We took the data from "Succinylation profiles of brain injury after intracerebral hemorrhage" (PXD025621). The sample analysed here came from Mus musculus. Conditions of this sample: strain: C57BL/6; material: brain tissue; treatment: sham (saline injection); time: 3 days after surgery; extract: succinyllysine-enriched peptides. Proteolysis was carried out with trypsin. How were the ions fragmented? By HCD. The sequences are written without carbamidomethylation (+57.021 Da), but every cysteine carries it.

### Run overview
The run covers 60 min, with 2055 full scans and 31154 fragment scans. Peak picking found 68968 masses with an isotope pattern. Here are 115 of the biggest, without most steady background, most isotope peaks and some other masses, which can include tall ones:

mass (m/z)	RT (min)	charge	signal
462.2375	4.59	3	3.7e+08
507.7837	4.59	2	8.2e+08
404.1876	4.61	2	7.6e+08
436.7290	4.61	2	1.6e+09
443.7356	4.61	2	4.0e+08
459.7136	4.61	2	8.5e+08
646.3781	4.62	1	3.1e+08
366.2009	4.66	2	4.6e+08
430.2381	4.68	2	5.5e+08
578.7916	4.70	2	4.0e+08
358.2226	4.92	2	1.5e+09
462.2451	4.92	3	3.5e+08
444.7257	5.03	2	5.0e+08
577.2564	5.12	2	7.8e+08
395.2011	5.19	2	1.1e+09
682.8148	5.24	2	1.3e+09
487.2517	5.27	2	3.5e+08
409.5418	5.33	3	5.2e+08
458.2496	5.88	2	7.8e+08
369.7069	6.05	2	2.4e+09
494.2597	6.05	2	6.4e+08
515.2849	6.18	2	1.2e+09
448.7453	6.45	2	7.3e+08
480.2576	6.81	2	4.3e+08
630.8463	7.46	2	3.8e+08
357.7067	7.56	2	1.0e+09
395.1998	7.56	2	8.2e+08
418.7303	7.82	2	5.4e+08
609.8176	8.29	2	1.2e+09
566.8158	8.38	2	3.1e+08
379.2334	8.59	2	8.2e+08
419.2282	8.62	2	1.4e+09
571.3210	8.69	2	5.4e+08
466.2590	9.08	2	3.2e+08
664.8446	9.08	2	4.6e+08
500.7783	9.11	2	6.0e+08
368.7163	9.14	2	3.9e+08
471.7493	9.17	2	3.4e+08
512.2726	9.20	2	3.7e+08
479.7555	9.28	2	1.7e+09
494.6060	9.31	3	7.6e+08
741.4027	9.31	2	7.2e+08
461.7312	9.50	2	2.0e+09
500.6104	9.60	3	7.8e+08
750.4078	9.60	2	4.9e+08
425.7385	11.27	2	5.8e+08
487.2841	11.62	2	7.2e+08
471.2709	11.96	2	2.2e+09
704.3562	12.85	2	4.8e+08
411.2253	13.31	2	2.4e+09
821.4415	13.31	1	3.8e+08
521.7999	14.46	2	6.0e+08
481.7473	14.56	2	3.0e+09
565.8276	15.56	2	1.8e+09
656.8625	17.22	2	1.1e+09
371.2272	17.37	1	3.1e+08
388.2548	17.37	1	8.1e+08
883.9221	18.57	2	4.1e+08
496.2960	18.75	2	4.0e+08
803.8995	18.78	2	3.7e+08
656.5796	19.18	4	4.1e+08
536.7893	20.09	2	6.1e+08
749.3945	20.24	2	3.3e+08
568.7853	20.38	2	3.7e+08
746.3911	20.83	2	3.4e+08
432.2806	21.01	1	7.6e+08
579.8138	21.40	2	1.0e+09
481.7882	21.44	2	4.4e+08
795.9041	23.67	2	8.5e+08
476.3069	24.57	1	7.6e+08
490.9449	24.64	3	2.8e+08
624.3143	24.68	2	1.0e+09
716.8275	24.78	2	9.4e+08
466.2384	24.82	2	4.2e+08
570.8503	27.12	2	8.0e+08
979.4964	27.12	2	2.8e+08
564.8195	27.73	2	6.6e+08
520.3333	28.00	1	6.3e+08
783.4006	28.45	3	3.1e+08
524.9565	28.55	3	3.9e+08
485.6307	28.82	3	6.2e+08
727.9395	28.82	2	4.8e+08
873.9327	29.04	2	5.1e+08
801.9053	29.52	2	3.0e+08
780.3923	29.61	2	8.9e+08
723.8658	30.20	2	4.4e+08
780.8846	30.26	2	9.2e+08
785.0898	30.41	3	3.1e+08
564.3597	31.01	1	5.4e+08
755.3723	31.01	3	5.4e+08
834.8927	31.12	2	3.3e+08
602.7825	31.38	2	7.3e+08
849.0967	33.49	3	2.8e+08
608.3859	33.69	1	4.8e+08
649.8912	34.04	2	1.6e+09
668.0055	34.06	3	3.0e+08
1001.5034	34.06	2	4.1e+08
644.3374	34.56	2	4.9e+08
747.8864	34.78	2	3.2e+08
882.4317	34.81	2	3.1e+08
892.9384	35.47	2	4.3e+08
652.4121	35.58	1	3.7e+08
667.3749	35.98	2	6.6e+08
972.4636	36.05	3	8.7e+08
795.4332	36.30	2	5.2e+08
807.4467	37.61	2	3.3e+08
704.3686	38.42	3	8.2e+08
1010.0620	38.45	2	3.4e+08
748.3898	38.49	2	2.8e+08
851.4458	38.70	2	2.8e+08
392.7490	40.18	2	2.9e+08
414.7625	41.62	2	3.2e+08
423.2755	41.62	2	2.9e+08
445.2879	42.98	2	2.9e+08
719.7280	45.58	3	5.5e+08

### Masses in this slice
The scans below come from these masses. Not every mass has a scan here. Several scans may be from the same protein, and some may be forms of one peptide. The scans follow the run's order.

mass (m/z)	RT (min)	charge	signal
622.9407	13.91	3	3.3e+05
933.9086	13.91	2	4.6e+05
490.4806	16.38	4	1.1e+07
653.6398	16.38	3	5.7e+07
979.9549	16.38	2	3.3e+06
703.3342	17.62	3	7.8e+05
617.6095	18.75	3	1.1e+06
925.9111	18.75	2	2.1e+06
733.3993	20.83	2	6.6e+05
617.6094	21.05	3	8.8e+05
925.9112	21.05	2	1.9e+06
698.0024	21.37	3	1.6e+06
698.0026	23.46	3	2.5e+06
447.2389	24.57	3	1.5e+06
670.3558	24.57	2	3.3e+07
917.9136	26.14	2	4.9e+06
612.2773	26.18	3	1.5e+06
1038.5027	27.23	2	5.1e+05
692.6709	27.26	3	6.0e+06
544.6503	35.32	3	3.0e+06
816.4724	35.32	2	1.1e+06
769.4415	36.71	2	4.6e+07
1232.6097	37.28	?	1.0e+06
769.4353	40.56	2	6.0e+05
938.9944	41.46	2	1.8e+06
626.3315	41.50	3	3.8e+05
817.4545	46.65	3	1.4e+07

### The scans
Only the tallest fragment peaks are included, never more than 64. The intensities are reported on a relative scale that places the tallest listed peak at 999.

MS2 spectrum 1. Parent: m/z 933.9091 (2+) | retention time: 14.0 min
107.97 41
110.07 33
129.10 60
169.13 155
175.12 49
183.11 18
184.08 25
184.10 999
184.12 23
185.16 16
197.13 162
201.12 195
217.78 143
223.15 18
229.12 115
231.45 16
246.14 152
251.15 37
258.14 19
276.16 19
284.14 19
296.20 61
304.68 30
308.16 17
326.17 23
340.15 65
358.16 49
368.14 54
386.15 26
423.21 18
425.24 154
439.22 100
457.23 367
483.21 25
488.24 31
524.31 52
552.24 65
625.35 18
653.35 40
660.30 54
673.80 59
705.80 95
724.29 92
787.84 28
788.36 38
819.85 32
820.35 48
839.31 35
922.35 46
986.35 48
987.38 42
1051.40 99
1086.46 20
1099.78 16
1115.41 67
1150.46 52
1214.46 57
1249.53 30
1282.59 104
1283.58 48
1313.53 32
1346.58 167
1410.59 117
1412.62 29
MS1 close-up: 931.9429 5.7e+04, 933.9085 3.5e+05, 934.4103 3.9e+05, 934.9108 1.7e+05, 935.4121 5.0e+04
Likeliest peptide: VEK[+100.0160]PVVEM[+15.9949]DGDEM[+15.9949]TR (prob. 0.99)
Protein: Isocitrate dehydrogenase [NADP], mitochondrial (Idh2, P54071)
Peak labels:
- y1, 175.12
- y2, 276.16
- y3, 423.21
- y4, 552.24
- y6, 724.29
- y7, 839.31
- y8, 986.35
- y9, 1115.41
- y10, 1214.46
- y11, 1313.53
- y12, 1410.59
- y12++, 705.80
- y13++, 819.85
- b2, 229.12
- b3, 457.23
- b5, 653.35
- y4-CH4SO, 488.24
- y6-CH4SO, 660.30
- y8-CH4SO, 922.35
- y9-CH4SO, 1051.40
- y10-CH4SO, 1150.46
- y11-CH4SO, 1249.53
- y12-CH4SO, 1346.58
- y12-CH4SO++, 673.80
- b3-H2O, 439.22
- a2, 201.12
- a5, 625.35
- int. PVV, 296.20
- int. K[+100.0160]PV, 425.24
- int. K[+100.0160]PVV, 524.31
- y13++ iso1, 820.35

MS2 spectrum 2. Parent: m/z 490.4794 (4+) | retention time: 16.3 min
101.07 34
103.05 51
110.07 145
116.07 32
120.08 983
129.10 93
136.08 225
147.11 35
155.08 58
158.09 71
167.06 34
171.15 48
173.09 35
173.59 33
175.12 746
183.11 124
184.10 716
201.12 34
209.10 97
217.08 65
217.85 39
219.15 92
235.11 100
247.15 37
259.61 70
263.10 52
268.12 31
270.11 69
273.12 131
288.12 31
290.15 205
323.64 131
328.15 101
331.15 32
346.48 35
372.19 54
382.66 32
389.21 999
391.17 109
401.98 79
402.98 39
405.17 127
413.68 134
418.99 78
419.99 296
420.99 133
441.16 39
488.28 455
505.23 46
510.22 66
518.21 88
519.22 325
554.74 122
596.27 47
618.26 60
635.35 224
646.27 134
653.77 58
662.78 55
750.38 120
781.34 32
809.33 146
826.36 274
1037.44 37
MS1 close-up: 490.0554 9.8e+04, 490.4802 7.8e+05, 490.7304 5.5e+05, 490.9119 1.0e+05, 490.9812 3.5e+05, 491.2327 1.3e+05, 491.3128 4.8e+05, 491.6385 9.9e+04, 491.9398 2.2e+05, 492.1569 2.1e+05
Likeliest peptide: HAHGDQYK[+100.0160]ATDFVVDR (prob. 0.99)
Protein: Isocitrate dehydrogenase [NADP], mitochondrial (Idh2, P54071)
Peak labels:
- y1, 175.12
- y2, 290.15
- y3, 389.21
- y4, 488.28
- y5, 635.35
- y6, 750.38
- b2, 209.10
- b3++, 173.59
- b5, 518.21
- b5++, 259.61
- b6, 646.27
- b6++, 323.64
- b7, 809.33
- b7++, 405.17
- b8, 1037.44
- b8++, 519.22
- b8+++, 346.48
- b9++, 554.74
- b11++, 662.78
- y1-NH3, 158.09
- y2-NH3, 273.12
- y3-NH3, 372.19
- b3-H2O, 328.15
- b8-H2O++, 510.22
- b10-H2O++, 596.27
- b11-H2O++, 653.77
- a7, 781.34
- int. AT-H2O, 155.08
- int. AT, 173.09
- int. TD, 217.08
- int. DF-CO, 235.11
- int. DF, 263.10
- int. ATD-H2O, 270.11
- int. ATD, 288.12
- imm Q, 101.07
- imm H, 110.07
- imm F, 120.08
- imm Y, 136.08

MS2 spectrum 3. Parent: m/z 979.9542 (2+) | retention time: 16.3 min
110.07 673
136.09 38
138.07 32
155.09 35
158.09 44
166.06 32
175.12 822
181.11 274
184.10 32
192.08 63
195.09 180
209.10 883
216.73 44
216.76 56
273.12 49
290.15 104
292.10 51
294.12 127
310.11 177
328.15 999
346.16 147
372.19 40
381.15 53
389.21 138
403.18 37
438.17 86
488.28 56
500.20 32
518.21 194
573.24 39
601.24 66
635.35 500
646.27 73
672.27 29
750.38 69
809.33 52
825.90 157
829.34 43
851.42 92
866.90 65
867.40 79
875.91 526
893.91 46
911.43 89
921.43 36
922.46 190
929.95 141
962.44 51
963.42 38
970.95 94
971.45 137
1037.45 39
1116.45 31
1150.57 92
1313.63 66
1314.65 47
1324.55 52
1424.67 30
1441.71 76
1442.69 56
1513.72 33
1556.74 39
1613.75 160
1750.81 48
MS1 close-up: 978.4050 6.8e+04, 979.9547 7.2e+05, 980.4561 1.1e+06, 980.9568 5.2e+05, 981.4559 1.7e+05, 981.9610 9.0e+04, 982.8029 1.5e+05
Same neutral mass as scan 2, at another charge and at about the same time. Recurring here: that scan's b7, b8, y1, y2, y3, y4, y5 and y6.
Likeliest peptide: HAHGDQYK[+100.0160]ATDFVVDR (prob. 0.99)
Protein: Isocitrate dehydrogenase [NADP], mitochondrial (Idh2, P54071)
Peak labels:
- y1, 175.12
- y2, 290.15
- y3, 389.21
- y4, 488.28
- y5, 635.35
- y6, 750.38
- y7, 851.42
- y8, 922.46
- y9, 1150.57
- y10, 1313.63
- y11, 1441.71
- y13, 1613.75
- y14, 1750.81
- y14++, 875.91
- y15++, 911.43
- b2, 209.10
- b3, 346.16
- b4, 403.18
- b5, 518.21
- b6, 646.27
- b7, 809.33
- b8, 1037.45
- b11, 1324.55
- y1-NH3, 158.09
- y2-NH3, 273.12
- y3-NH3, 372.19
- y11-NH3, 1424.67
- y14-H2O++, 866.90
- y14-NH3++, 867.40
- b3-H2O, 328.15
- b5-H2O, 500.20
- a2, 181.11
- parent-H2O++, 970.95
- parent-NH3++, 971.45
- int. HG, 195.09
- int. HGD, 310.11
- int. AHGD, 381.15
- int. HGDQ, 438.17
- imm H, 110.07

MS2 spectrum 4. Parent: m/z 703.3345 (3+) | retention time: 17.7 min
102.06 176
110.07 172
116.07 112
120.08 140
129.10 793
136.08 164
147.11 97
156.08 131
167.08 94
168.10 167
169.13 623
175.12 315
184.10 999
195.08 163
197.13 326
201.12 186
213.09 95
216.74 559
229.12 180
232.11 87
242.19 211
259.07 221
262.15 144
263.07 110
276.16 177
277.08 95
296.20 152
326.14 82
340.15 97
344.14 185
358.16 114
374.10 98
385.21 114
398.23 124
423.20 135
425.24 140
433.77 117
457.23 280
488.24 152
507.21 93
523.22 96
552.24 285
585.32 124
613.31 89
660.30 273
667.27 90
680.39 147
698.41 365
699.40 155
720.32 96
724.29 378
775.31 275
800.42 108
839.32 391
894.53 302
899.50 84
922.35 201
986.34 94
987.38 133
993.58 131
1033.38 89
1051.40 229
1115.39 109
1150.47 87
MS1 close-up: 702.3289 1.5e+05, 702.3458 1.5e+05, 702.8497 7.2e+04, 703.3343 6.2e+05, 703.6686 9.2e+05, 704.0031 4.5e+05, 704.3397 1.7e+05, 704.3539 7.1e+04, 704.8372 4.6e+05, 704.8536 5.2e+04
Relative to scan 1, this peptide measures about 241.18 Da heavier. Recurring here: scan 1's y1, y2, y3, y4, y6, y7, y8 and y9. Moved by the same mass: that scan's b3 to 698.41 (b5 here), b5 to 894.53 (b7 here).
Likeliest peptide: IKVEK[+100.0160]PVVEM[+15.9949]DGDEM[+15.9949]TR (prob. 0.99)
Protein: Isocitrate dehydrogenase [NADP], mitochondrial (Idh2, P54071)
Peak labels:
- y1, 175.12
- y2, 276.16
- y3, 423.20
- y4, 552.24
- y5, 667.27
- y6, 724.29
- y7, 839.32
- y8, 986.34
- y9, 1115.39
- b2, 242.19
- b5, 698.41
- b6++, 398.23
- b7, 894.53
- b8, 993.58
- y4-CH4SO, 488.24
- y6-CH4SO, 660.30
- y8-CH4SO, 922.35
- y9-CH4SO, 1051.40
- y10-CH4SO, 1150.47
- b5-H2O, 680.39
- int. PVV, 296.20
- int. K[+100.0160]PV, 425.24
- int. KVEK[+100.0160], 585.32
- imm E, 102.06

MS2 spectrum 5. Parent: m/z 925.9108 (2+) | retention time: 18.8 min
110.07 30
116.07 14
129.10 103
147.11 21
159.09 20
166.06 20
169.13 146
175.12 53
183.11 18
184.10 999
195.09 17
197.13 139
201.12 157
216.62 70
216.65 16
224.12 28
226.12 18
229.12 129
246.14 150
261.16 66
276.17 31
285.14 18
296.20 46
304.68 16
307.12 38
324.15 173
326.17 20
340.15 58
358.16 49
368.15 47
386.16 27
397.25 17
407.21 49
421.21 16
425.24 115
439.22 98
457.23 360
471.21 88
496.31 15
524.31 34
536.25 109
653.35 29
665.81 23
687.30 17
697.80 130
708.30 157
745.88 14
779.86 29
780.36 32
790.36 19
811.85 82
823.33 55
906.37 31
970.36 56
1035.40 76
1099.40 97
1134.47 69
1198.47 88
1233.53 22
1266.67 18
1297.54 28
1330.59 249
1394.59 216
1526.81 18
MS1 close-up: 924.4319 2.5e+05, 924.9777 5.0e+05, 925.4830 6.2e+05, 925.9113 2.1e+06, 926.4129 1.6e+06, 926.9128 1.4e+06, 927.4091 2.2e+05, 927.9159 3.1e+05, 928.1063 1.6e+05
Against scan 1, the neutral mass is about 16.00 Da lighter. Recurring here: that scan's b2, b3, b5, y1 and y2. Shifted by that mass: that scan's y3 to 407.21, y4 to 536.25, y6 to 708.30, y7 to 823.33, y8 to 970.36.
Likeliest peptide: VEK[+100.0160]PVVEM[+15.9949]DGDEMTR (prob. 0.99)
Protein: Isocitrate dehydrogenase [NADP], mitochondrial (Idh2, P54071)
Peak labels:
- y1, 175.12
- y2, 276.17
- y3, 407.21
- y4, 536.25
- y6, 708.30
- y7, 823.33
- y8, 970.36
- y9, 1099.40
- y10, 1198.47
- y11, 1297.54
- y12, 1394.59
- y12++, 697.80
- y13++, 811.85
- b2, 229.12
- b3, 457.23
- b5, 653.35
- y8-CH4SO, 906.37
- y9-CH4SO, 1035.40
- y10-CH4SO, 1134.47
- y12-CH4SO, 1330.59
- y12-CH4SO++, 665.81
- y13-CH4SO++, 779.86
- b3-H2O, 439.22
- a2, 201.12
- int. PVV, 296.20
- int. K[+100.0160]PV, 425.24
- int. K[+100.0160]PVV, 524.31
- int. PVVEM[+15.9949]D, 687.30
- y13-CH4SO++ iso1, 780.36

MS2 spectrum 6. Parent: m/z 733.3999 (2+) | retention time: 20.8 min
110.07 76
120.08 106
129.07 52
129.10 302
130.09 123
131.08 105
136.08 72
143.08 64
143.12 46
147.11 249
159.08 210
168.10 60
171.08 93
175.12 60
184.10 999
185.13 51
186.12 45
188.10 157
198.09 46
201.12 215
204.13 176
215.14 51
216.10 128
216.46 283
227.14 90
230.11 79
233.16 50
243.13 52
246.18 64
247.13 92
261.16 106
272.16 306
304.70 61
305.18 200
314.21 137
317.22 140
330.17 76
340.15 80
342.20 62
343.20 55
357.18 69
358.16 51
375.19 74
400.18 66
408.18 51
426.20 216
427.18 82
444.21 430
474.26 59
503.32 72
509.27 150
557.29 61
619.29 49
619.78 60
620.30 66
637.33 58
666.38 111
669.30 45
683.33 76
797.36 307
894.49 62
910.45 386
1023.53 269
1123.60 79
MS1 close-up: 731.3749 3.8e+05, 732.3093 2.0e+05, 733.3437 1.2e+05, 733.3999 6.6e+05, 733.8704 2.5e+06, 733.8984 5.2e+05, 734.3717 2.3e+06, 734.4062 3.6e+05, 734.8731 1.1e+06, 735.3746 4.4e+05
Likeliest peptide: SALATQK[+100.0160]YSVAVK (prob. 0.90)
Protein: Isocitrate dehydrogenase [NADP], mitochondrial (Idh2, P54071)
Peak labels:
- y1, 147.11
- y2, 246.18
- y3, 317.22
- y5, 503.32
- y6, 666.38
- y7, 894.49
- y9, 1123.60
- b2, 159.08
- b3, 272.16
- b4, 343.20
- y1-H2O, 129.10
- y1-NH3, 130.09
- a2, 131.08
- imm Y, 136.08

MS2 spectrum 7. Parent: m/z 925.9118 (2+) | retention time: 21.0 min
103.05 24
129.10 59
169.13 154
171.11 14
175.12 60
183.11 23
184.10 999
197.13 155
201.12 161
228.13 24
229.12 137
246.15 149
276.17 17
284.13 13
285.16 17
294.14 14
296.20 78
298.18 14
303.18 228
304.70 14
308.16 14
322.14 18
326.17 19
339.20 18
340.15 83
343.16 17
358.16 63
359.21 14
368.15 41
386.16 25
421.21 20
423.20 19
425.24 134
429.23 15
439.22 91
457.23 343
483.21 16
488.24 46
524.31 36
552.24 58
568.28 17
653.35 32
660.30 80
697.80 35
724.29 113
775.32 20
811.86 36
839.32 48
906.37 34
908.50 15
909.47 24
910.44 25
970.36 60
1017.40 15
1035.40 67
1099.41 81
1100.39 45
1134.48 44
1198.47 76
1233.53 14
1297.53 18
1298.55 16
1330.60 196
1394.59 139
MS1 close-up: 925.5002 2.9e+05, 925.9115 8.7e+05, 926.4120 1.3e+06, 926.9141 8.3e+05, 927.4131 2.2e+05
Same precursor as scan 5, but 2 min later. A modification may sit on another residue here, which would move the fragments between the two sites. Shared peaks include scan 5's y2, y8, y9, y10, y11, y12, y12++ and y13++.
Likeliest peptide: VEK[+100.0160]PVVEMDGDEM[+15.9949]TR (prob. 0.99)
Protein: Isocitrate dehydrogenase [NADP], mitochondrial (Idh2, P54071)
Peak labels:
- y1, 175.12
- y2, 276.17
- y3, 423.20
- y4, 552.24
- y6, 724.29
- y7, 839.32
- y8, 970.36
- y9, 1099.41
- y10, 1198.47
- y11, 1297.53
- y12, 1394.59
- y12++, 697.80
- y13++, 811.86
- b2, 229.12
- b3, 457.23
- b5, 653.35
- y3-CH4SO, 359.21
- y4-CH4SO, 488.24
- y6-CH4SO, 660.30
- y7-CH4SO, 775.32
- y8-CH4SO, 906.37
- y9-CH4SO, 1035.40
- y10-CH4SO, 1134.48
- y12-CH4SO, 1330.60
- b3-H2O, 439.22
- a2, 201.12
- a3, 429.23
- int. PVV, 296.20
- int. K[+100.0160]PV, 425.24
- int. K[+100.0160]PVV, 524.31

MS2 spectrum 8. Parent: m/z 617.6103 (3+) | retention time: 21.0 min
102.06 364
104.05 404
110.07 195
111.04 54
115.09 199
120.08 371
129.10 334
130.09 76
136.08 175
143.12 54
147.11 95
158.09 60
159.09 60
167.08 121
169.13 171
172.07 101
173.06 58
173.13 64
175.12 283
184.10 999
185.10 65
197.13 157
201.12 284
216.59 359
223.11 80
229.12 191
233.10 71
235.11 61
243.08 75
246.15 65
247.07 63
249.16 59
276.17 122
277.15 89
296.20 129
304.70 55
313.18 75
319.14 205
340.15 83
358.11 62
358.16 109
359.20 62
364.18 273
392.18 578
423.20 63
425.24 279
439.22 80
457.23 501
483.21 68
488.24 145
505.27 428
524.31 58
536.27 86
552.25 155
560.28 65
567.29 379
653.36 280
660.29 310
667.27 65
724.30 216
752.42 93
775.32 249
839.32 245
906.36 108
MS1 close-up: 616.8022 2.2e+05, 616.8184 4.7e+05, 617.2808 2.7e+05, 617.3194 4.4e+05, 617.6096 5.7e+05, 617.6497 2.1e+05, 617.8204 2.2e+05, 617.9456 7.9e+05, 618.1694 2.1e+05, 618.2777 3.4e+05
Same neutral mass as scan 7, in a different charge state and at about the same time. Shared peaks include scan 7's b3, b5, y1, y2, y3, y4, y6 and y7.
Likeliest peptide: VEK[+100.0160]PVVEMDGDEM[+15.9949]TR (prob. 0.99)
Protein: Isocitrate dehydrogenase [NADP], mitochondrial (Idh2, P54071)
Peak labels:
- y1, 175.12
- y2, 276.17
- y3, 423.20
- y4, 552.25
- y5, 667.27
- y6, 724.30
- y7, 839.32
- b2, 229.12
- b3, 457.23
- b5, 653.36
- b6, 752.42
- y1-NH3, 158.09
- y3-CH4SO, 359.20
- y6-CH4SO, 660.29
- y7-CH4SO, 775.32
- y8-CH4SO, 906.36
- b3-H2O, 439.22
- b4-H2O, 536.27
- a2, 201.12
- int. PVV, 296.20
- int. K[+100.0160]PV, 425.24
- int. K[+100.0160]PVV, 524.31
- imm E, 102.06
- imm M, 104.05

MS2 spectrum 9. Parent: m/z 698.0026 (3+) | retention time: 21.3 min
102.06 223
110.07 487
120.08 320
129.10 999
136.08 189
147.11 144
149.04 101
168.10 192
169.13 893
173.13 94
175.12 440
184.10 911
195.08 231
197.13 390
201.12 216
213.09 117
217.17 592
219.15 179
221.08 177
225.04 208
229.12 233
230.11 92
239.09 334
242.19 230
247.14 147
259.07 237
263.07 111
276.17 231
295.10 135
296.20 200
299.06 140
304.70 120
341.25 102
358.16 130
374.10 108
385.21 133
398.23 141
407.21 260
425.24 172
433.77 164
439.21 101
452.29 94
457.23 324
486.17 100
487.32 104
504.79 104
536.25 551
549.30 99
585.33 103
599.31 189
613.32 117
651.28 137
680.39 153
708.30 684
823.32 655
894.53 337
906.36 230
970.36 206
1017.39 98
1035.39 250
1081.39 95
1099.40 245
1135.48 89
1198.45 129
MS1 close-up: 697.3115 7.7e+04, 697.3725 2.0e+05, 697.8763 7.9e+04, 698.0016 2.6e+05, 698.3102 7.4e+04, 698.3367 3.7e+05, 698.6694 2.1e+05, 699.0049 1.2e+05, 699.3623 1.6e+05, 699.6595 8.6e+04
Relative to scan 4, the neutral mass is about 16.00 Da lighter. The peaks in common include scan 4's b2, b6++, b7, y1 and y2. Shifted by that mass: scan 4's y3 to 407.21, y4 to 536.25, y5 to 651.28, y6 to 708.30, y7 to 823.32.
Likeliest peptide: IKVEK[+100.0160]PVVEM[+15.9949]DGDEMTR (prob. 0.99)
Protein: Isocitrate dehydrogenase [NADP], mitochondrial (Idh2, P54071)
Peak labels:
- y1, 175.12
- y2, 276.17
- y3, 407.21
- y4, 536.25
- y5, 651.28
- y6, 708.30
- y7, 823.32
- y8, 970.36
- y9, 1099.40
- b2, 242.19
- b3, 341.25
- b6++, 398.23
- b7, 894.53
- y8-CH4SO, 906.36
- y9-H2O, 1081.39
- b4-H2O, 452.29
- b5-H2O, 680.39
- int. PVV, 296.20
- int. K[+100.0160]PV, 425.24
- int. VEK[+100.0160]-H2O, 439.21
- int. VEK[+100.0160], 457.23
- int. KVEK[+100.0160], 585.33
- imm E, 102.06

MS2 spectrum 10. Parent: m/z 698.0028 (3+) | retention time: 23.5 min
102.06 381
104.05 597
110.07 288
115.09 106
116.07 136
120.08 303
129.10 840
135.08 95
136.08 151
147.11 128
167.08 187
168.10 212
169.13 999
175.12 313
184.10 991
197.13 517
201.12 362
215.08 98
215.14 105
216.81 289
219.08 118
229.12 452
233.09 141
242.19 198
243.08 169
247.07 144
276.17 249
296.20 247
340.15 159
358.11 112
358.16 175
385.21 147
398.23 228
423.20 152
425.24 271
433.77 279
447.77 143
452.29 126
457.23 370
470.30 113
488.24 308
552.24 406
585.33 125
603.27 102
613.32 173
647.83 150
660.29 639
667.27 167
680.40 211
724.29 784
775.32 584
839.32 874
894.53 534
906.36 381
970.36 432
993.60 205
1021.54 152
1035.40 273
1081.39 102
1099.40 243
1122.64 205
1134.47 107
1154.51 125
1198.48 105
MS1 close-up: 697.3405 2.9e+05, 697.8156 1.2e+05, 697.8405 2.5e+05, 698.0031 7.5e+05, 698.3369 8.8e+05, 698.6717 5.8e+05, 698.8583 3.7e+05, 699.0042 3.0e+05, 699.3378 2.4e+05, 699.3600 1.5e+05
Same precursor as scan 9, but 2 min later. A modification may sit on another residue here, which would move the fragments between the two sites. Recurring here: that scan's b2, b6++, b7, y1, y2, y8 and y9.
Likeliest peptide: IKVEK[+100.0160]PVVEMDGDEM[+15.9949]TR (prob. 0.98)
Protein: Isocitrate dehydrogenase [NADP], mitochondrial (Idh2, P54071)
Peak labels:
- y1, 175.12
- y2, 276.17
- y3, 423.20
- y4, 552.24
- y5, 667.27
- y6, 724.29
- y7, 839.32
- y8, 970.36
- y9, 1099.40
- y10, 1198.48
- b2, 242.19
- b4, 470.30
- b6++, 398.23
- b7, 894.53
- b7++, 447.77
- b8, 993.60
- b9, 1122.64
- y4-CH4SO, 488.24
- y5-CH4SO, 603.27
- y6-CH4SO, 660.29
- y7-CH4SO, 775.32
- y8-CH4SO, 906.36
- y9-CH4SO, 1035.40
- y9-H2O, 1081.39
- y10-CH4SO, 1134.47
- b4-H2O, 452.29
- b5-H2O, 680.40
- int. PVV, 296.20
- int. K[+100.0160]PV, 425.24
- int. VEK[+100.0160], 457.23
- int. KVEK[+100.0160], 585.33
- imm E, 102.06
- imm M, 104.05

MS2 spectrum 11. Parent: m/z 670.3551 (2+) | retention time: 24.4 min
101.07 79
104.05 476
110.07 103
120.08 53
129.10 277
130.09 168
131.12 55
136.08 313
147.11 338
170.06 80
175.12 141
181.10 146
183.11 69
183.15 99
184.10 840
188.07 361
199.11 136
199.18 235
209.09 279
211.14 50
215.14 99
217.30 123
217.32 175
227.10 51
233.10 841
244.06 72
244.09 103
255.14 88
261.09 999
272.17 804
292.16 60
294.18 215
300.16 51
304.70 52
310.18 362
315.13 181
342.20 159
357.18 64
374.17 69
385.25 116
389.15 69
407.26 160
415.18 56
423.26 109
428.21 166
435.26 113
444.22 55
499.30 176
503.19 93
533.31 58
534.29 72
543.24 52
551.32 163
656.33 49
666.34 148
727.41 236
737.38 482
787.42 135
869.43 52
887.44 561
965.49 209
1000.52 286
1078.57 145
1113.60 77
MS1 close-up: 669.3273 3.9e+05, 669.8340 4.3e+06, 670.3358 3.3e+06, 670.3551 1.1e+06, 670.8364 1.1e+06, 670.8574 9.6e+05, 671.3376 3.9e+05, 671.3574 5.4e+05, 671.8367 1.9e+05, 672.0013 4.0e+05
Likeliest peptide: EPIICK[+100.0160]NIPR (prob. 0.99)
Protein: Isocitrate dehydrogenase [NADP], mitochondrial (Idh2, P54071)
Peak labels:
- y1, 175.12
- y2, 272.17
- y3, 385.25
- y4, 499.30
- y5, 727.41
- y6, 887.44
- y6++, 444.22
- y7, 1000.52
- y8, 1113.60
- b2, 227.10
- y2-NH3, 255.14
- b2-H2O, 209.09
- b4-H2O, 435.26
- a2, 199.11
- int. CK[+100.0160]N, 503.19

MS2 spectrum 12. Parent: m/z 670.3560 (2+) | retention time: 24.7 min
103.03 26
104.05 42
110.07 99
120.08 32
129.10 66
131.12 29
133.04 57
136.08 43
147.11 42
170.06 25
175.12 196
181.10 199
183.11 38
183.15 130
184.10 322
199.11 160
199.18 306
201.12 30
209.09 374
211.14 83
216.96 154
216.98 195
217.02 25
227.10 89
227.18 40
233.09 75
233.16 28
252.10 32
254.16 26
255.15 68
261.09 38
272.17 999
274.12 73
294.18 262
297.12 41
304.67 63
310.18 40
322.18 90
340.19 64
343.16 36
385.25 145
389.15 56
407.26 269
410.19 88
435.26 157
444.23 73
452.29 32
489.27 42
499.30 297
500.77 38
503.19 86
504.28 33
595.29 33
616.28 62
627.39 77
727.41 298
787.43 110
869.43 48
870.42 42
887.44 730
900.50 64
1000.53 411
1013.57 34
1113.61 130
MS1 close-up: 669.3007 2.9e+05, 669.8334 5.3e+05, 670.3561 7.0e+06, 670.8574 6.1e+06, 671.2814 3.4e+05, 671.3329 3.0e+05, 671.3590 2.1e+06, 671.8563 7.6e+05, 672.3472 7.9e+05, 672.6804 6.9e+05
Same precursor as scan 11 and at about the same time. Shared peaks include that scan's y2, y3, y4, y5, y6, y6++, y7 and y8.
Likeliest peptide: EPIICK[+100.0160]NIPR (prob. 0.99)
Protein: Isocitrate dehydrogenase [NADP], mitochondrial (Idh2, P54071)
Peak labels:
- y1, 175.12
- y2, 272.17
- y3, 385.25
- y4, 499.30
- y5, 727.41
- y6, 887.44
- y6++, 444.23
- y7, 1000.53
- y7++, 500.77
- y8, 1113.61
- b2, 227.10
- b3, 340.19
- y2-H2O, 254.16
- y2-NH3, 255.15
- y6-NH3, 870.42
- b2-H2O, 209.09
- b3-H2O, 322.18
- b4-H2O, 435.26
- b5-H2O, 595.29
- a2, 199.11
- int. PI-CO, 183.15
- int. II-CO, 199.18
- int. PI, 211.14
- int. II, 227.18
- int. IC, 274.12
- int. K[+100.0160]N, 343.16
- int. CK[+100.0160], 389.15
- int. CK[+100.0160]N, 503.19
- int. ICK[+100.0160]N, 616.28
- imm C(cam), 133.04

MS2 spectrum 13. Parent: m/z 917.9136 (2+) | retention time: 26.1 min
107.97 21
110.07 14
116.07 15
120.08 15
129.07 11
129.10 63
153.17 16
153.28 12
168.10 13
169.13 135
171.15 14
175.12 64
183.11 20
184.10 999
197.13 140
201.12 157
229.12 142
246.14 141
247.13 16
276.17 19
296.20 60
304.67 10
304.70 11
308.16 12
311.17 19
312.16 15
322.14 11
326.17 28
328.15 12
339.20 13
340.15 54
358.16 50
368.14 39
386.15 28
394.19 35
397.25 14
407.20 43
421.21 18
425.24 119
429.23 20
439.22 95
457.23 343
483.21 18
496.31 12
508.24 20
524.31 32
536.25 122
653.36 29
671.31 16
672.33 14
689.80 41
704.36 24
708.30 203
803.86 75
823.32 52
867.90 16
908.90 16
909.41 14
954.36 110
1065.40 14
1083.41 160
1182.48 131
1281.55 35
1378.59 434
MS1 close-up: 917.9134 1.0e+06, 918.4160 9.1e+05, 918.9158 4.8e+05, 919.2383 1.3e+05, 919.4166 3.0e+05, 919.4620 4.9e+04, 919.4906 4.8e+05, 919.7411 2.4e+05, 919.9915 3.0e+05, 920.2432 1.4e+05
Relative to scan 5, the neutral mass is about 15.99 Da lighter. Shared peaks include scan 5's b3, b5, y1, y2, y3, y4, y6 and y7. Shifted by that mass: that scan's y8 to 954.36, y9 to 1083.41, y10 to 1182.48, y11 to 1281.55, y12 to 1378.59.
Likeliest peptide: VEK[+100.0160]PVVEMDGDEMTR (prob. 0.99)
Protein: Isocitrate dehydrogenase [NADP], mitochondrial (Idh2, P54071)
Peak labels:
- y1, 175.12
- y2, 276.17
- y3, 407.20
- y4, 536.25
- y6, 708.30
- y7, 823.32
- y8, 954.36
- y9, 1083.41
- y10, 1182.48
- y11, 1281.55
- y12, 1378.59
- y12++, 689.80
- y13++, 803.86
- b2, 229.12
- b3, 457.23
- b5, 653.36
- y9-H2O, 1065.40
- b3-H2O, 439.22
- a2, 201.12
- a3, 429.23
- int. PV-CO, 169.13
- int. PV, 197.13
- int. PVV, 296.20
- int. K[+100.0160]P, 326.17
- int. EK[+100.0160]-H2O, 340.15
- int. EK[+100.0160], 358.16
- int. K[+100.0160]PV, 425.24
- int. K[+100.0160]PVV, 524.31
- int. PVVEMD, 671.31

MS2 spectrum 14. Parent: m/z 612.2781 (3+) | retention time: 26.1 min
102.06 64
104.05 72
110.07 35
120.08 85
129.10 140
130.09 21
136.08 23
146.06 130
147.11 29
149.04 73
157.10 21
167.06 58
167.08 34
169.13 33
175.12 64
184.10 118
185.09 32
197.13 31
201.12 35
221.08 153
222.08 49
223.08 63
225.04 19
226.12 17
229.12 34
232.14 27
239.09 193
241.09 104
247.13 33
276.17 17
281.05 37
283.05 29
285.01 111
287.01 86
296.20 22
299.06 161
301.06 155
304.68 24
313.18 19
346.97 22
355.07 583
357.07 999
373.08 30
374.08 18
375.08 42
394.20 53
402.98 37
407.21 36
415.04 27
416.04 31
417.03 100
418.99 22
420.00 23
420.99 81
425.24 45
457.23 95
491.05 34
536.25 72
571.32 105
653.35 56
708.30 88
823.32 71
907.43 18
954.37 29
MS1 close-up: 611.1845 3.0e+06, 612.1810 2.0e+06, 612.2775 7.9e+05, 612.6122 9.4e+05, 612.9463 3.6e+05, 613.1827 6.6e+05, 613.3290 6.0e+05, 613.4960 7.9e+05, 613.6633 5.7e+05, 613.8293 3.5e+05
Same neutral mass as scan 13, at another charge and at about the same time. Recurring here: scan 13's b5, y1, y2, y3, y4, y6, y7 and y8.
Likeliest peptide: VEK[+100.0160]PVVEMDGDEMTR (prob. 0.90)
Protein: Isocitrate dehydrogenase [NADP], mitochondrial (Idh2, P54071)
Peak labels:
- y1, 175.12
- y2, 276.17
- y3, 407.21
- y4, 536.25
- y6, 708.30
- y7, 823.32
- y8, 954.37
- b2, 229.12
- b3, 457.23
- b5, 653.35
- a2, 201.12
- imm E, 102.06
- imm M, 104.05

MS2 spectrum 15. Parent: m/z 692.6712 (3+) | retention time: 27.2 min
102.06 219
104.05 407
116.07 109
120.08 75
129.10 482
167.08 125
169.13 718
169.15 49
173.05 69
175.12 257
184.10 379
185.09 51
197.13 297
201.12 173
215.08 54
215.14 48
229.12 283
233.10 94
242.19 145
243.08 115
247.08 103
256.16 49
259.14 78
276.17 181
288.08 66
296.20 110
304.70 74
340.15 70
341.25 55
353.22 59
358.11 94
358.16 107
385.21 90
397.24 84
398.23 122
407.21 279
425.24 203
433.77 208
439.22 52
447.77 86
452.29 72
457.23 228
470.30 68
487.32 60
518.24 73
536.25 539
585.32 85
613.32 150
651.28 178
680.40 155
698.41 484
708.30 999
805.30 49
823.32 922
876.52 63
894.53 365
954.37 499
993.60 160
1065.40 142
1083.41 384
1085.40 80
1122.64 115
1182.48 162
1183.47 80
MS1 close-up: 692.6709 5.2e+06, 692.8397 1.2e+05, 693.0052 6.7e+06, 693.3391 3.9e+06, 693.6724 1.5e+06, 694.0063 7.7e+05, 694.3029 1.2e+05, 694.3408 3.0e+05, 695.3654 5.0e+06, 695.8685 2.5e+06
Compared with scan 9, the neutral mass is about 15.99 Da lighter. Recurring here: that scan's b7, y1, y2, y3, y4, y5, y6 and y7. Shifted by that mass: that scan's y8 to 954.37, y9 to 1083.41.
Likeliest peptide: IKVEK[+100.0160]PVVEMDGDEMTR (prob. 0.99)
Protein: Isocitrate dehydrogenase [NADP], mitochondrial (Idh2, P54071)
Peak labels:
- y1, 175.12
- y2, 276.17
- y3, 407.21
- y4, 536.25
- y5, 651.28
- y6, 708.30
- y7, 823.32
- y8, 954.37
- y9, 1083.41
- y10, 1182.48
- b2, 242.19
- b3, 341.25
- b4, 470.30
- b5, 698.41
- b6++, 398.23
- b7, 894.53
- b7++, 447.77
- b8, 993.60
- b9, 1122.64
- y2-NH3, 259.14
- y4-H2O, 518.24
- y9-H2O, 1065.40
- b4-H2O, 452.29
- b5-H2O, 680.40
- b7-H2O, 876.52
- int. PV-CO, 169.13
- int. DG, 173.05
- int. PV, 197.13
- int. VE-CO, 201.12
- int. MT-H2O, 215.08
- int. VE, 229.12
- int. MT, 233.10
- int. MD, 247.08
- int. DGD, 288.08
- int. PVV, 296.20
- int. EK[+100.0160]-H2O, 340.15
- int. EK[+100.0160], 358.16
- int. K[+100.0160]PV, 425.24
- int. VEK[+100.0160]-H2O, 439.22
- int. VEK[+100.0160], 457.23
- int. KVEK[+100.0160], 585.32
- imm E, 102.06
- imm M, 104.05

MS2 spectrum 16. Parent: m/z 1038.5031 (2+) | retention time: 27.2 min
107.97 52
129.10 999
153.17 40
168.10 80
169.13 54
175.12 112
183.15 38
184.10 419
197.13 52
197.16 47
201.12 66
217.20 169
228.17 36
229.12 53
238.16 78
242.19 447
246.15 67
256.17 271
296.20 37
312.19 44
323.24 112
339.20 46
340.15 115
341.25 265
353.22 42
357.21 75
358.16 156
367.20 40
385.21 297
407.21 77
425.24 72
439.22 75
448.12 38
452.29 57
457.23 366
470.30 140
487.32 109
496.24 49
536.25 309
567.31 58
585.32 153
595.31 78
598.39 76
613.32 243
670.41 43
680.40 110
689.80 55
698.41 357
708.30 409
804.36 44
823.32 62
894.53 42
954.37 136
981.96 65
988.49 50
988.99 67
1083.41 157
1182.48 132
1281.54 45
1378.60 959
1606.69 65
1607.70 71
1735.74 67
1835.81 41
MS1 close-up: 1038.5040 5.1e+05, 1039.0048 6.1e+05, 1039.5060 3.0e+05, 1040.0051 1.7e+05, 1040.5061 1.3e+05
The same neutral mass as scan 15, at another charge and at about the same time. Recurring here: scan 15's y1, y3, y4, y6, y7, y8, y9 and y10.
Likeliest peptide: IKVEK[+100.0160]PVVEMDGDEMTR (prob. 0.99)
Protein: Isocitrate dehydrogenase [NADP], mitochondrial (Idh2, P54071)
Peak labels:
- y1, 175.12
- y3, 407.21
- y4, 536.25
- y6, 708.30
- y7, 823.32
- y8, 954.37
- y9, 1083.41
- y10, 1182.48
- y11, 1281.54
- y12, 1378.60
- y12++, 689.80
- y13, 1606.69
- y14, 1735.74
- y16++, 981.96
- b2, 242.19
- b3, 341.25
- b4, 470.30
- b5, 698.41
- b7, 894.53
- b3-H2O, 323.24
- b4-H2O, 452.29
- b5-H2O, 680.40
- a5, 670.41
- int. PV-CO, 169.13
- int. PV, 197.13
- int. VE-CO, 201.12
- int. KV, 228.17
- int. VE, 229.12
- int. PVV, 296.20
- int. KVE-H2O, 339.20
- int. EK[+100.0160]-H2O, 340.15
- int. KVE, 357.21
- int. EK[+100.0160], 358.16
- int. K[+100.0160]PV, 425.24
- int. VEK[+100.0160]-H2O, 439.22
- int. VEK[+100.0160], 457.23
- int. KVEK[+100.0160], 585.32
- y13 iso1, 1607.70

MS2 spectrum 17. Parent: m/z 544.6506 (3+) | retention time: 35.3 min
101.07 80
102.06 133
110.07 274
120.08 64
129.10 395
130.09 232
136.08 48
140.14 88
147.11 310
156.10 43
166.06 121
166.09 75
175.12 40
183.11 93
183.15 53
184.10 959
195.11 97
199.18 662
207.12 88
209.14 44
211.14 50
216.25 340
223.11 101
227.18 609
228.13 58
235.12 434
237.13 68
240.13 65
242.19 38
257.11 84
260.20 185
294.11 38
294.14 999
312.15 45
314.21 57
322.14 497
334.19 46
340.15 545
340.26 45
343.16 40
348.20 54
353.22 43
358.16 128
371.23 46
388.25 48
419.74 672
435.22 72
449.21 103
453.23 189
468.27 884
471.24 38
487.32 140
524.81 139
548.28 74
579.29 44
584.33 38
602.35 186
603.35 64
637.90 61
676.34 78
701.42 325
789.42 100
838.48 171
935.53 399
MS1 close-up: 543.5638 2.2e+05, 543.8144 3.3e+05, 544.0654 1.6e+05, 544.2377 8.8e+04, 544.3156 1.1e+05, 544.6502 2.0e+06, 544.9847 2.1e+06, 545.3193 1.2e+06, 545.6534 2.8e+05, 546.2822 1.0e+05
Likeliest peptide: EK[+100.0160]LILPHVDVQLK (prob. 0.99)
Protein: Isocitrate dehydrogenase [NADP], mitochondrial (Idh2, P54071)
Peak labels:
- y1, 147.11
- y2, 260.20
- y3, 388.25
- y4, 487.32
- y5, 602.35
- y6, 701.42
- y7, 838.48
- y7++, 419.74
- y8, 935.53
- y8++, 468.27
- y9++, 524.81
- y11++, 637.90
- b2, 358.16
- b3, 471.24
- b4, 584.33
- y1-H2O, 129.10
- y1-NH3, 130.09
- y2-H2O, 242.19
- y3-NH3, 371.23
- b2-H2O, 340.15
- b3-H2O, 453.23
- a1, 102.06
- int. LP-CO, 183.15
- int. LI-CO, 199.18
- int. PH-CO, 207.12
- int. HV-CO, 209.14
- int. LP, 211.14
- int. LI, 227.18
- int. VQ, 228.13
- int. PH, 235.12
- int. HV, 237.13
- int. PHV, 334.19
- int. LIL, 340.26
- int. DVQ, 343.16
- int. LPH, 348.20
- int. PHVD, 449.21
- int. PHVDV, 548.28
- int. PHVDVQ, 676.34
- imm Q, 101.07
- imm H, 110.07

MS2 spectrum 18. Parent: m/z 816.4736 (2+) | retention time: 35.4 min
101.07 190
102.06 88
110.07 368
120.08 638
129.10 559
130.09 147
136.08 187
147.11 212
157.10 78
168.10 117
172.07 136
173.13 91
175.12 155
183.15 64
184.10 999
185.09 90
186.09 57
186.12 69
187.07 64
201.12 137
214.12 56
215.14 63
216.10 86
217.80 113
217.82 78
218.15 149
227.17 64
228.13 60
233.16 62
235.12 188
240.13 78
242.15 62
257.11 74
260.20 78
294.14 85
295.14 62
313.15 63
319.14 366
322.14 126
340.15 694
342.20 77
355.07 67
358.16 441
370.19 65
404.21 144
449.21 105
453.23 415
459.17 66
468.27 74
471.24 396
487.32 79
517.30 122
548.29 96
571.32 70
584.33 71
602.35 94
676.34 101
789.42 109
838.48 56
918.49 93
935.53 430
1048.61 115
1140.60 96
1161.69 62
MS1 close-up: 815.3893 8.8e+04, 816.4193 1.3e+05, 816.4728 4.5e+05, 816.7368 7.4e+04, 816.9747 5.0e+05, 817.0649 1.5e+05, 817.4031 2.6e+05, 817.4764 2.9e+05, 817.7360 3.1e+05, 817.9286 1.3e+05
Same neutral mass as scan 17, in a different charge state and at about the same time. The peaks in common include that scan's b4, y1, y2, y4, y5, y7, y8 and y8++.
Likeliest peptide: EK[+100.0160]LILPHVDVQLK (prob. 0.99)
Protein: Isocitrate dehydrogenase [NADP], mitochondrial (Idh2, P54071)
Peak labels:
- y1, 147.11
- y2, 260.20
- y4, 487.32
- y5, 602.35
- y7, 838.48
- y8, 935.53
- y8++, 468.27
- y9, 1048.61
- b2, 358.16
- b3, 471.24
- b4, 584.33
- y1-H2O, 129.10
- y1-NH3, 130.09
- b2-H2O, 340.15
- b3-H2O, 453.23
- a1, 102.06
- int. PHVD, 449.21
- int. PHVDVQ, 676.34
- imm Q, 101.07
- imm H, 110.07

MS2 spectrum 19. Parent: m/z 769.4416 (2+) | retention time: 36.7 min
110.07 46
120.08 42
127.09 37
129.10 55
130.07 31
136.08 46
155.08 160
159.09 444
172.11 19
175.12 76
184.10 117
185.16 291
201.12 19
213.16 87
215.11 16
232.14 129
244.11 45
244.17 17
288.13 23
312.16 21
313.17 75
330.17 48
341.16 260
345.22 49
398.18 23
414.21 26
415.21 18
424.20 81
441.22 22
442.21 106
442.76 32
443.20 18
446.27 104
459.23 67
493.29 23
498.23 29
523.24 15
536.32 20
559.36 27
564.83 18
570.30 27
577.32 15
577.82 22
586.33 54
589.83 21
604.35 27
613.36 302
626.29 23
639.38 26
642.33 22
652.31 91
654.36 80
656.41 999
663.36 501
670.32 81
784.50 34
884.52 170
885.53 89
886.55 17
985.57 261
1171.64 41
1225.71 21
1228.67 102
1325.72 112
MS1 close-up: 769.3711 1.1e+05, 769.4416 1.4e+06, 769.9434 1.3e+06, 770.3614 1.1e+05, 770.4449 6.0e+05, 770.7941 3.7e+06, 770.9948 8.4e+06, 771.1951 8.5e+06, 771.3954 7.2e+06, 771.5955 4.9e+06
Likeliest peptide: LVPGWTK[+100.0160]PITIGR (prob. 0.99)
Protein: Isocitrate dehydrogenase [NADP], mitochondrial (Idh2, P54071)
Peak labels:
- y1, 175.12
- y2, 232.14
- y3, 345.22
- y4, 446.27
- y5, 559.36
- y6, 656.41
- y7, 884.52
- y7++, 442.76
- y8, 985.57
- y8++, 493.29
- y9, 1171.64
- y9++, 586.33
- y10, 1228.67
- y11, 1325.72
- y11++, 663.36
- b2, 213.16
- b6, 654.36
- y2-NH3, 215.11
- y6-NH3, 639.38
- y9-H2O++, 577.32
- y9-NH3++, 577.82
- a2, 185.16
- int. PG-CO, 127.09
- int. PG, 155.08
- int. GW, 244.11
- int. WT, 288.13
- int. TK[+100.0160]-H2O, 312.16
- int. TK[+100.0160], 330.17
- int. PGW, 341.16
- int. PGWT, 442.21
- int. PGWTK[+100.0160], 670.32
- imm W, 159.09

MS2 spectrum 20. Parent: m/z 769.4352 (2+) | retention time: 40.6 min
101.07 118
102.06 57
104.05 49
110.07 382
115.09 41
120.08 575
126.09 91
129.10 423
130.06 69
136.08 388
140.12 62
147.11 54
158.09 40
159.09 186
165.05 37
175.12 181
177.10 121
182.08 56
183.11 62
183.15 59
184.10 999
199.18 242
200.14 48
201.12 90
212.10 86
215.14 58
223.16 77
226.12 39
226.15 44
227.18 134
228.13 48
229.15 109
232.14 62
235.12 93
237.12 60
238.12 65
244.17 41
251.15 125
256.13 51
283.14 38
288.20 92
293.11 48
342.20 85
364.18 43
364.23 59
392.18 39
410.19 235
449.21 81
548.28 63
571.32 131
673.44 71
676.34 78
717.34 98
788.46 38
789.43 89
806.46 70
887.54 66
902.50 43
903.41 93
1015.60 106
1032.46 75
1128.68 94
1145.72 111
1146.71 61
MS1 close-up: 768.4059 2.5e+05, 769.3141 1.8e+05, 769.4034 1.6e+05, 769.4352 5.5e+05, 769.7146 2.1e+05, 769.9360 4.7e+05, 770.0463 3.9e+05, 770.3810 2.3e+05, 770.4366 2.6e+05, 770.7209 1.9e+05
Likeliest peptide: LILPHVDVQLK[+100.0160]Y (prob. 0.75)
Protein: Isocitrate dehydrogenase [NADP], mitochondrial (Idh2, P54071), if the peptide is right
Peak labels:
- y1, 182.08
- y2, 410.19
- b2, 227.18
- b6, 673.44
- b7, 788.46
- b8, 887.54
- b9, 1015.60
- b10, 1128.68
- y2-H2O, 392.18
- a2, 199.18
- int. PHVD, 449.21
- int. PHVDV, 548.28
- int. PHVDVQ, 676.34
- imm Q, 101.07
- imm H, 110.07
- imm Y, 136.08

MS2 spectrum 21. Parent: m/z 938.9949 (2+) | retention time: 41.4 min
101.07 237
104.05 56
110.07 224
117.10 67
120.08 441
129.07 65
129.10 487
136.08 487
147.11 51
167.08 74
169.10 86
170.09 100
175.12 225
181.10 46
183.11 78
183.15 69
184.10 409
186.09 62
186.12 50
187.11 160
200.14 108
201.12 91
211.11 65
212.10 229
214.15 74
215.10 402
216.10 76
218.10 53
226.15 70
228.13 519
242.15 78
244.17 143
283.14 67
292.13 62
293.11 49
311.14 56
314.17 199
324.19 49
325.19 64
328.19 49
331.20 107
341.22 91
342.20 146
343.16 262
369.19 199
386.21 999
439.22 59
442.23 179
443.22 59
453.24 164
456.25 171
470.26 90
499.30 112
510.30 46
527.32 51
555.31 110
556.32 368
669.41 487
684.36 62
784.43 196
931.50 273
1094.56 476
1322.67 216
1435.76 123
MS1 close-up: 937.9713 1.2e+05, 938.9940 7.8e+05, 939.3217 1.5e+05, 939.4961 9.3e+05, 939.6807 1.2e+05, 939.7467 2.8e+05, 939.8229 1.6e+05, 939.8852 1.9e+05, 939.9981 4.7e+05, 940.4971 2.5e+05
Likeliest peptide: VDVQLK[+100.0160]YFDLGLPNR (prob. 0.90)
Protein: Isocitrate dehydrogenase [NADP], mitochondrial (Idh2, P54071)
Peak labels:
- y1, 175.12
- y3, 386.21
- y4, 499.30
- y5, 556.32
- y6, 669.41
- y7, 784.43
- y8, 931.50
- y9, 1094.56
- y10, 1322.67
- y11, 1435.76
- b2, 215.10
- b3, 314.17
- b4, 442.23
- b5, 555.31
- y3-NH3, 369.19
- a2, 187.11
- a5, 527.32
- int. VQ-CO, 200.14
- int. PN, 212.10
- int. QL-CO, 214.15
- int. VQ, 228.13
- int. QL, 242.15
- int. YF, 311.14
- int. LPN, 325.19
- int. VQL, 341.22
- int. LK[+100.0160], 342.20
- int. DVQ, 343.16
- int. DVQL, 456.25
- int. QLK[+100.0160], 470.26
- imm Q, 101.07
- imm F, 120.08
- imm Y, 136.08

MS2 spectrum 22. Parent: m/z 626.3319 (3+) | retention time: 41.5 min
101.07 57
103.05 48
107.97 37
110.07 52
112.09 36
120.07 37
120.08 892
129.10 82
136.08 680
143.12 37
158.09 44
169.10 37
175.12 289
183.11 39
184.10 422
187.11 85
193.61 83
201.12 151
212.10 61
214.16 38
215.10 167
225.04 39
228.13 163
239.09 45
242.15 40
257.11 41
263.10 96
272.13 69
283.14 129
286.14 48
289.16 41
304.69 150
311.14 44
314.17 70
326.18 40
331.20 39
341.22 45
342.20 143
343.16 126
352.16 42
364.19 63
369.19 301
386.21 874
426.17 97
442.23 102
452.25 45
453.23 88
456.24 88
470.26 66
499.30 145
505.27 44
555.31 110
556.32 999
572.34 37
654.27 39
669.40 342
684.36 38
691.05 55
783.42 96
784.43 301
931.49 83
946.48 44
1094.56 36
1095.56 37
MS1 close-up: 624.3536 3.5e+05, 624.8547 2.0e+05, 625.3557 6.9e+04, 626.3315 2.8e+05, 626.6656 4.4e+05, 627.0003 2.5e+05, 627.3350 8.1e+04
The same neutral mass as scan 21, in a different charge state and at about the same time. The peaks in common include that scan's y1, y3, y4, y5, y6, y7, y8 and y9.
Likeliest peptide: VDVQLK[+100.0160]YFDLGLPNR (prob. 0.90)
Protein: Isocitrate dehydrogenase [NADP], mitochondrial (Idh2, P54071)
Peak labels:
- y1, 175.12
- y2, 289.16
- y3, 386.21
- y3++, 193.61
- y4, 499.30
- y5, 556.32
- y6, 669.40
- y7, 784.43
- y8, 931.49
- y9, 1094.56
- b2, 215.10
- b3, 314.17
- b4, 442.23
- b5, 555.31
- b6, 783.42
- b7, 946.48
- y1-NH3, 158.09
- y2-NH3, 272.13
- y3-NH3, 369.19
- a2, 187.11
- int. PN, 212.10
- int. QL-CO, 214.16
- int. VQ, 228.13
- int. QL, 242.15
- int. FD, 263.10
- int. YF-CO, 283.14
- int. DLG, 286.14
- int. YF, 311.14
- int. VQL, 341.22
- int. LK[+100.0160], 342.20
- int. DVQ, 343.16
- int. YFD, 426.17
- int. DVQL, 456.24
- int. QLK[+100.0160], 470.26
- imm Q, 101.07
- imm R-NH3, 112.09
- imm F, 120.08
- imm Y, 136.08
- y9 iso1, 1095.56

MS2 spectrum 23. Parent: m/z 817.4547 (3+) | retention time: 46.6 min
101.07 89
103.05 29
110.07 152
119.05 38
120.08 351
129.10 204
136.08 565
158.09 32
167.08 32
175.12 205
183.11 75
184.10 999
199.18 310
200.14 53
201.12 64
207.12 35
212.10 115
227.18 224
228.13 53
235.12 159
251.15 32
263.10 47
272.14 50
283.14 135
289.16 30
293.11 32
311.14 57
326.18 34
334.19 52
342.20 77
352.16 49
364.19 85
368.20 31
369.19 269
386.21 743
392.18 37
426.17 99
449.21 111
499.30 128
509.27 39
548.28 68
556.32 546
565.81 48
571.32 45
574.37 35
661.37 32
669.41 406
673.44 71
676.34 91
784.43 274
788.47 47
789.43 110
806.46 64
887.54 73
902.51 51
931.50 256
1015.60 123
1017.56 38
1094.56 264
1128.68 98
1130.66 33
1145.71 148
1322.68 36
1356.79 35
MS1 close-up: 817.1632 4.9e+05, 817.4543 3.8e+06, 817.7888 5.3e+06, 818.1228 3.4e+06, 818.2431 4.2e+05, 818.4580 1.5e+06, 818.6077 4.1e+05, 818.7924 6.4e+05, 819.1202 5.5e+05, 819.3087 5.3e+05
Against scan 21, this peptide measures about 573.37 Da heavier. Shared peaks include scan 21's y3, y4, y5, y6, y7, y8, y9 and y10. Shifted by that mass: that scan's b2 to 788.47 (b7 here), b3 to 887.54 (b8 here), b4 to 1015.60 (b9 here), b5 to 1128.68 (b10 here).
Likeliest peptide: LILPHVDVQLK[+100.0160]YFDLGLPNR (prob. 0.99)
Protein: Isocitrate dehydrogenase [NADP], mitochondrial (Idh2, P54071)
Peak labels:
- y1, 175.12
- y2, 289.16
- y3, 386.21
- y4, 499.30
- y5, 556.32
- y6, 669.41
- y7, 784.43
- y8, 931.50
- y9, 1094.56
- y10, 1322.68
- b2, 227.18
- b5, 574.37
- b6, 673.44
- b7, 788.47
- b8, 887.54
- b9, 1015.60
- b10, 1128.68
- b11, 1356.79
- y1-NH3, 158.09
- y2-NH3, 272.14
- y3-H2O, 368.20
- y3-NH3, 369.19
- a2, 199.18
- int. VQ-CO, 200.14
- int. PH-CO, 207.12
- int. PN, 212.10
- int. VQ, 228.13
- int. PH, 235.12
- int. FD, 263.10
- int. YF-CO, 283.14
- int. YF, 311.14
- int. PHV, 334.19
- int. LK[+100.0160], 342.20
- int. HVD, 352.16
- int. K[+100.0160]Y-CO, 364.19
- int. K[+100.0160]Y, 392.18
- int. YFD, 426.17
- int. PHVD, 449.21
- int. PHVDV, 548.28
- int. PHVDVQ, 676.34
- imm Q, 101.07
- imm H, 110.07
- imm F, 120.08
- imm Y, 136.08

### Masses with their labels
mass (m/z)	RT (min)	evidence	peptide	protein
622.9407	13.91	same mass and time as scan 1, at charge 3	VEK[+100.0160]PVVEM[+15.9949]DGDEM[+15.9949]TR	Idh2
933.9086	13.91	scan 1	VEK[+100.0160]PVVEM[+15.9949]DGDEM[+15.9949]TR	Idh2
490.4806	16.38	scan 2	HAHGDQYK[+100.0160]ATDFVVDR	Idh2
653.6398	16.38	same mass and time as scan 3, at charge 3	HAHGDQYK[+100.0160]ATDFVVDR	Idh2
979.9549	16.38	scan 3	HAHGDQYK[+100.0160]ATDFVVDR	Idh2
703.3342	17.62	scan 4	IKVEK[+100.0160]PVVEM[+15.9949]DGDEM[+15.9949]TR	Idh2
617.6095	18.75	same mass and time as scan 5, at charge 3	VEK[+100.0160]PVVEM[+15.9949]DGDEMTR	Idh2
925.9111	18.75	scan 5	VEK[+100.0160]PVVEM[+15.9949]DGDEMTR	Idh2
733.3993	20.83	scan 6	SALATQK[+100.0160]YSVAVK	Idh2
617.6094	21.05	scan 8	VEK[+100.0160]PVVEMDGDEM[+15.9949]TR	Idh2
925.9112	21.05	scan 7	VEK[+100.0160]PVVEMDGDEM[+15.9949]TR	Idh2
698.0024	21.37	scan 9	IKVEK[+100.0160]PVVEM[+15.9949]DGDEMTR	Idh2
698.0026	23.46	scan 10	IKVEK[+100.0160]PVVEMDGDEM[+15.9949]TR	Idh2
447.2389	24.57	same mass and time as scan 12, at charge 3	EPIICK[+100.0160]NIPR	Idh2
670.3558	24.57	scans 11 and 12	EPIICK[+100.0160]NIPR	Idh2
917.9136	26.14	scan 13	VEK[+100.0160]PVVEMDGDEMTR	Idh2
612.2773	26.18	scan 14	VEK[+100.0160]PVVEMDGDEMTR	Idh2
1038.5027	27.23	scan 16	IKVEK[+100.0160]PVVEMDGDEMTR	Idh2
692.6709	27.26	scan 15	IKVEK[+100.0160]PVVEMDGDEMTR	Idh2
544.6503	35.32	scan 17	EK[+100.0160]LILPHVDVQLK	Idh2
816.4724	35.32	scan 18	EK[+100.0160]LILPHVDVQLK	Idh2
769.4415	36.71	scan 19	LVPGWTK[+100.0160]PITIGR	Idh2
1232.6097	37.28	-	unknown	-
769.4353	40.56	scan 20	LILPHVDVQLK[+100.0160]Y (uncertain)	Idh2, if the peptide is right
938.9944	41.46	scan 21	VDVQLK[+100.0160]YFDLGLPNR	Idh2
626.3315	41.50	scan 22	VDVQLK[+100.0160]YFDLGLPNR	Idh2
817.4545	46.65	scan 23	LILPHVDVQLK[+100.0160]YFDLGLPNR	Idh2

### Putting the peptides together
- Scans 1, 2, 3, 4, 5, 6, 7, 8, 9, 10, 11, 12, 13, 14, 15, 16, 17, 18, 19, 21, 22 and 23: 9 peptides of Isocitrate dehydrogenase [NADP], mitochondrial (Idh2, P54071). These scans cover residues 44-60, 68-89, 100-112 and 150-188 of its 452 residues. Scan 20 may belong here too.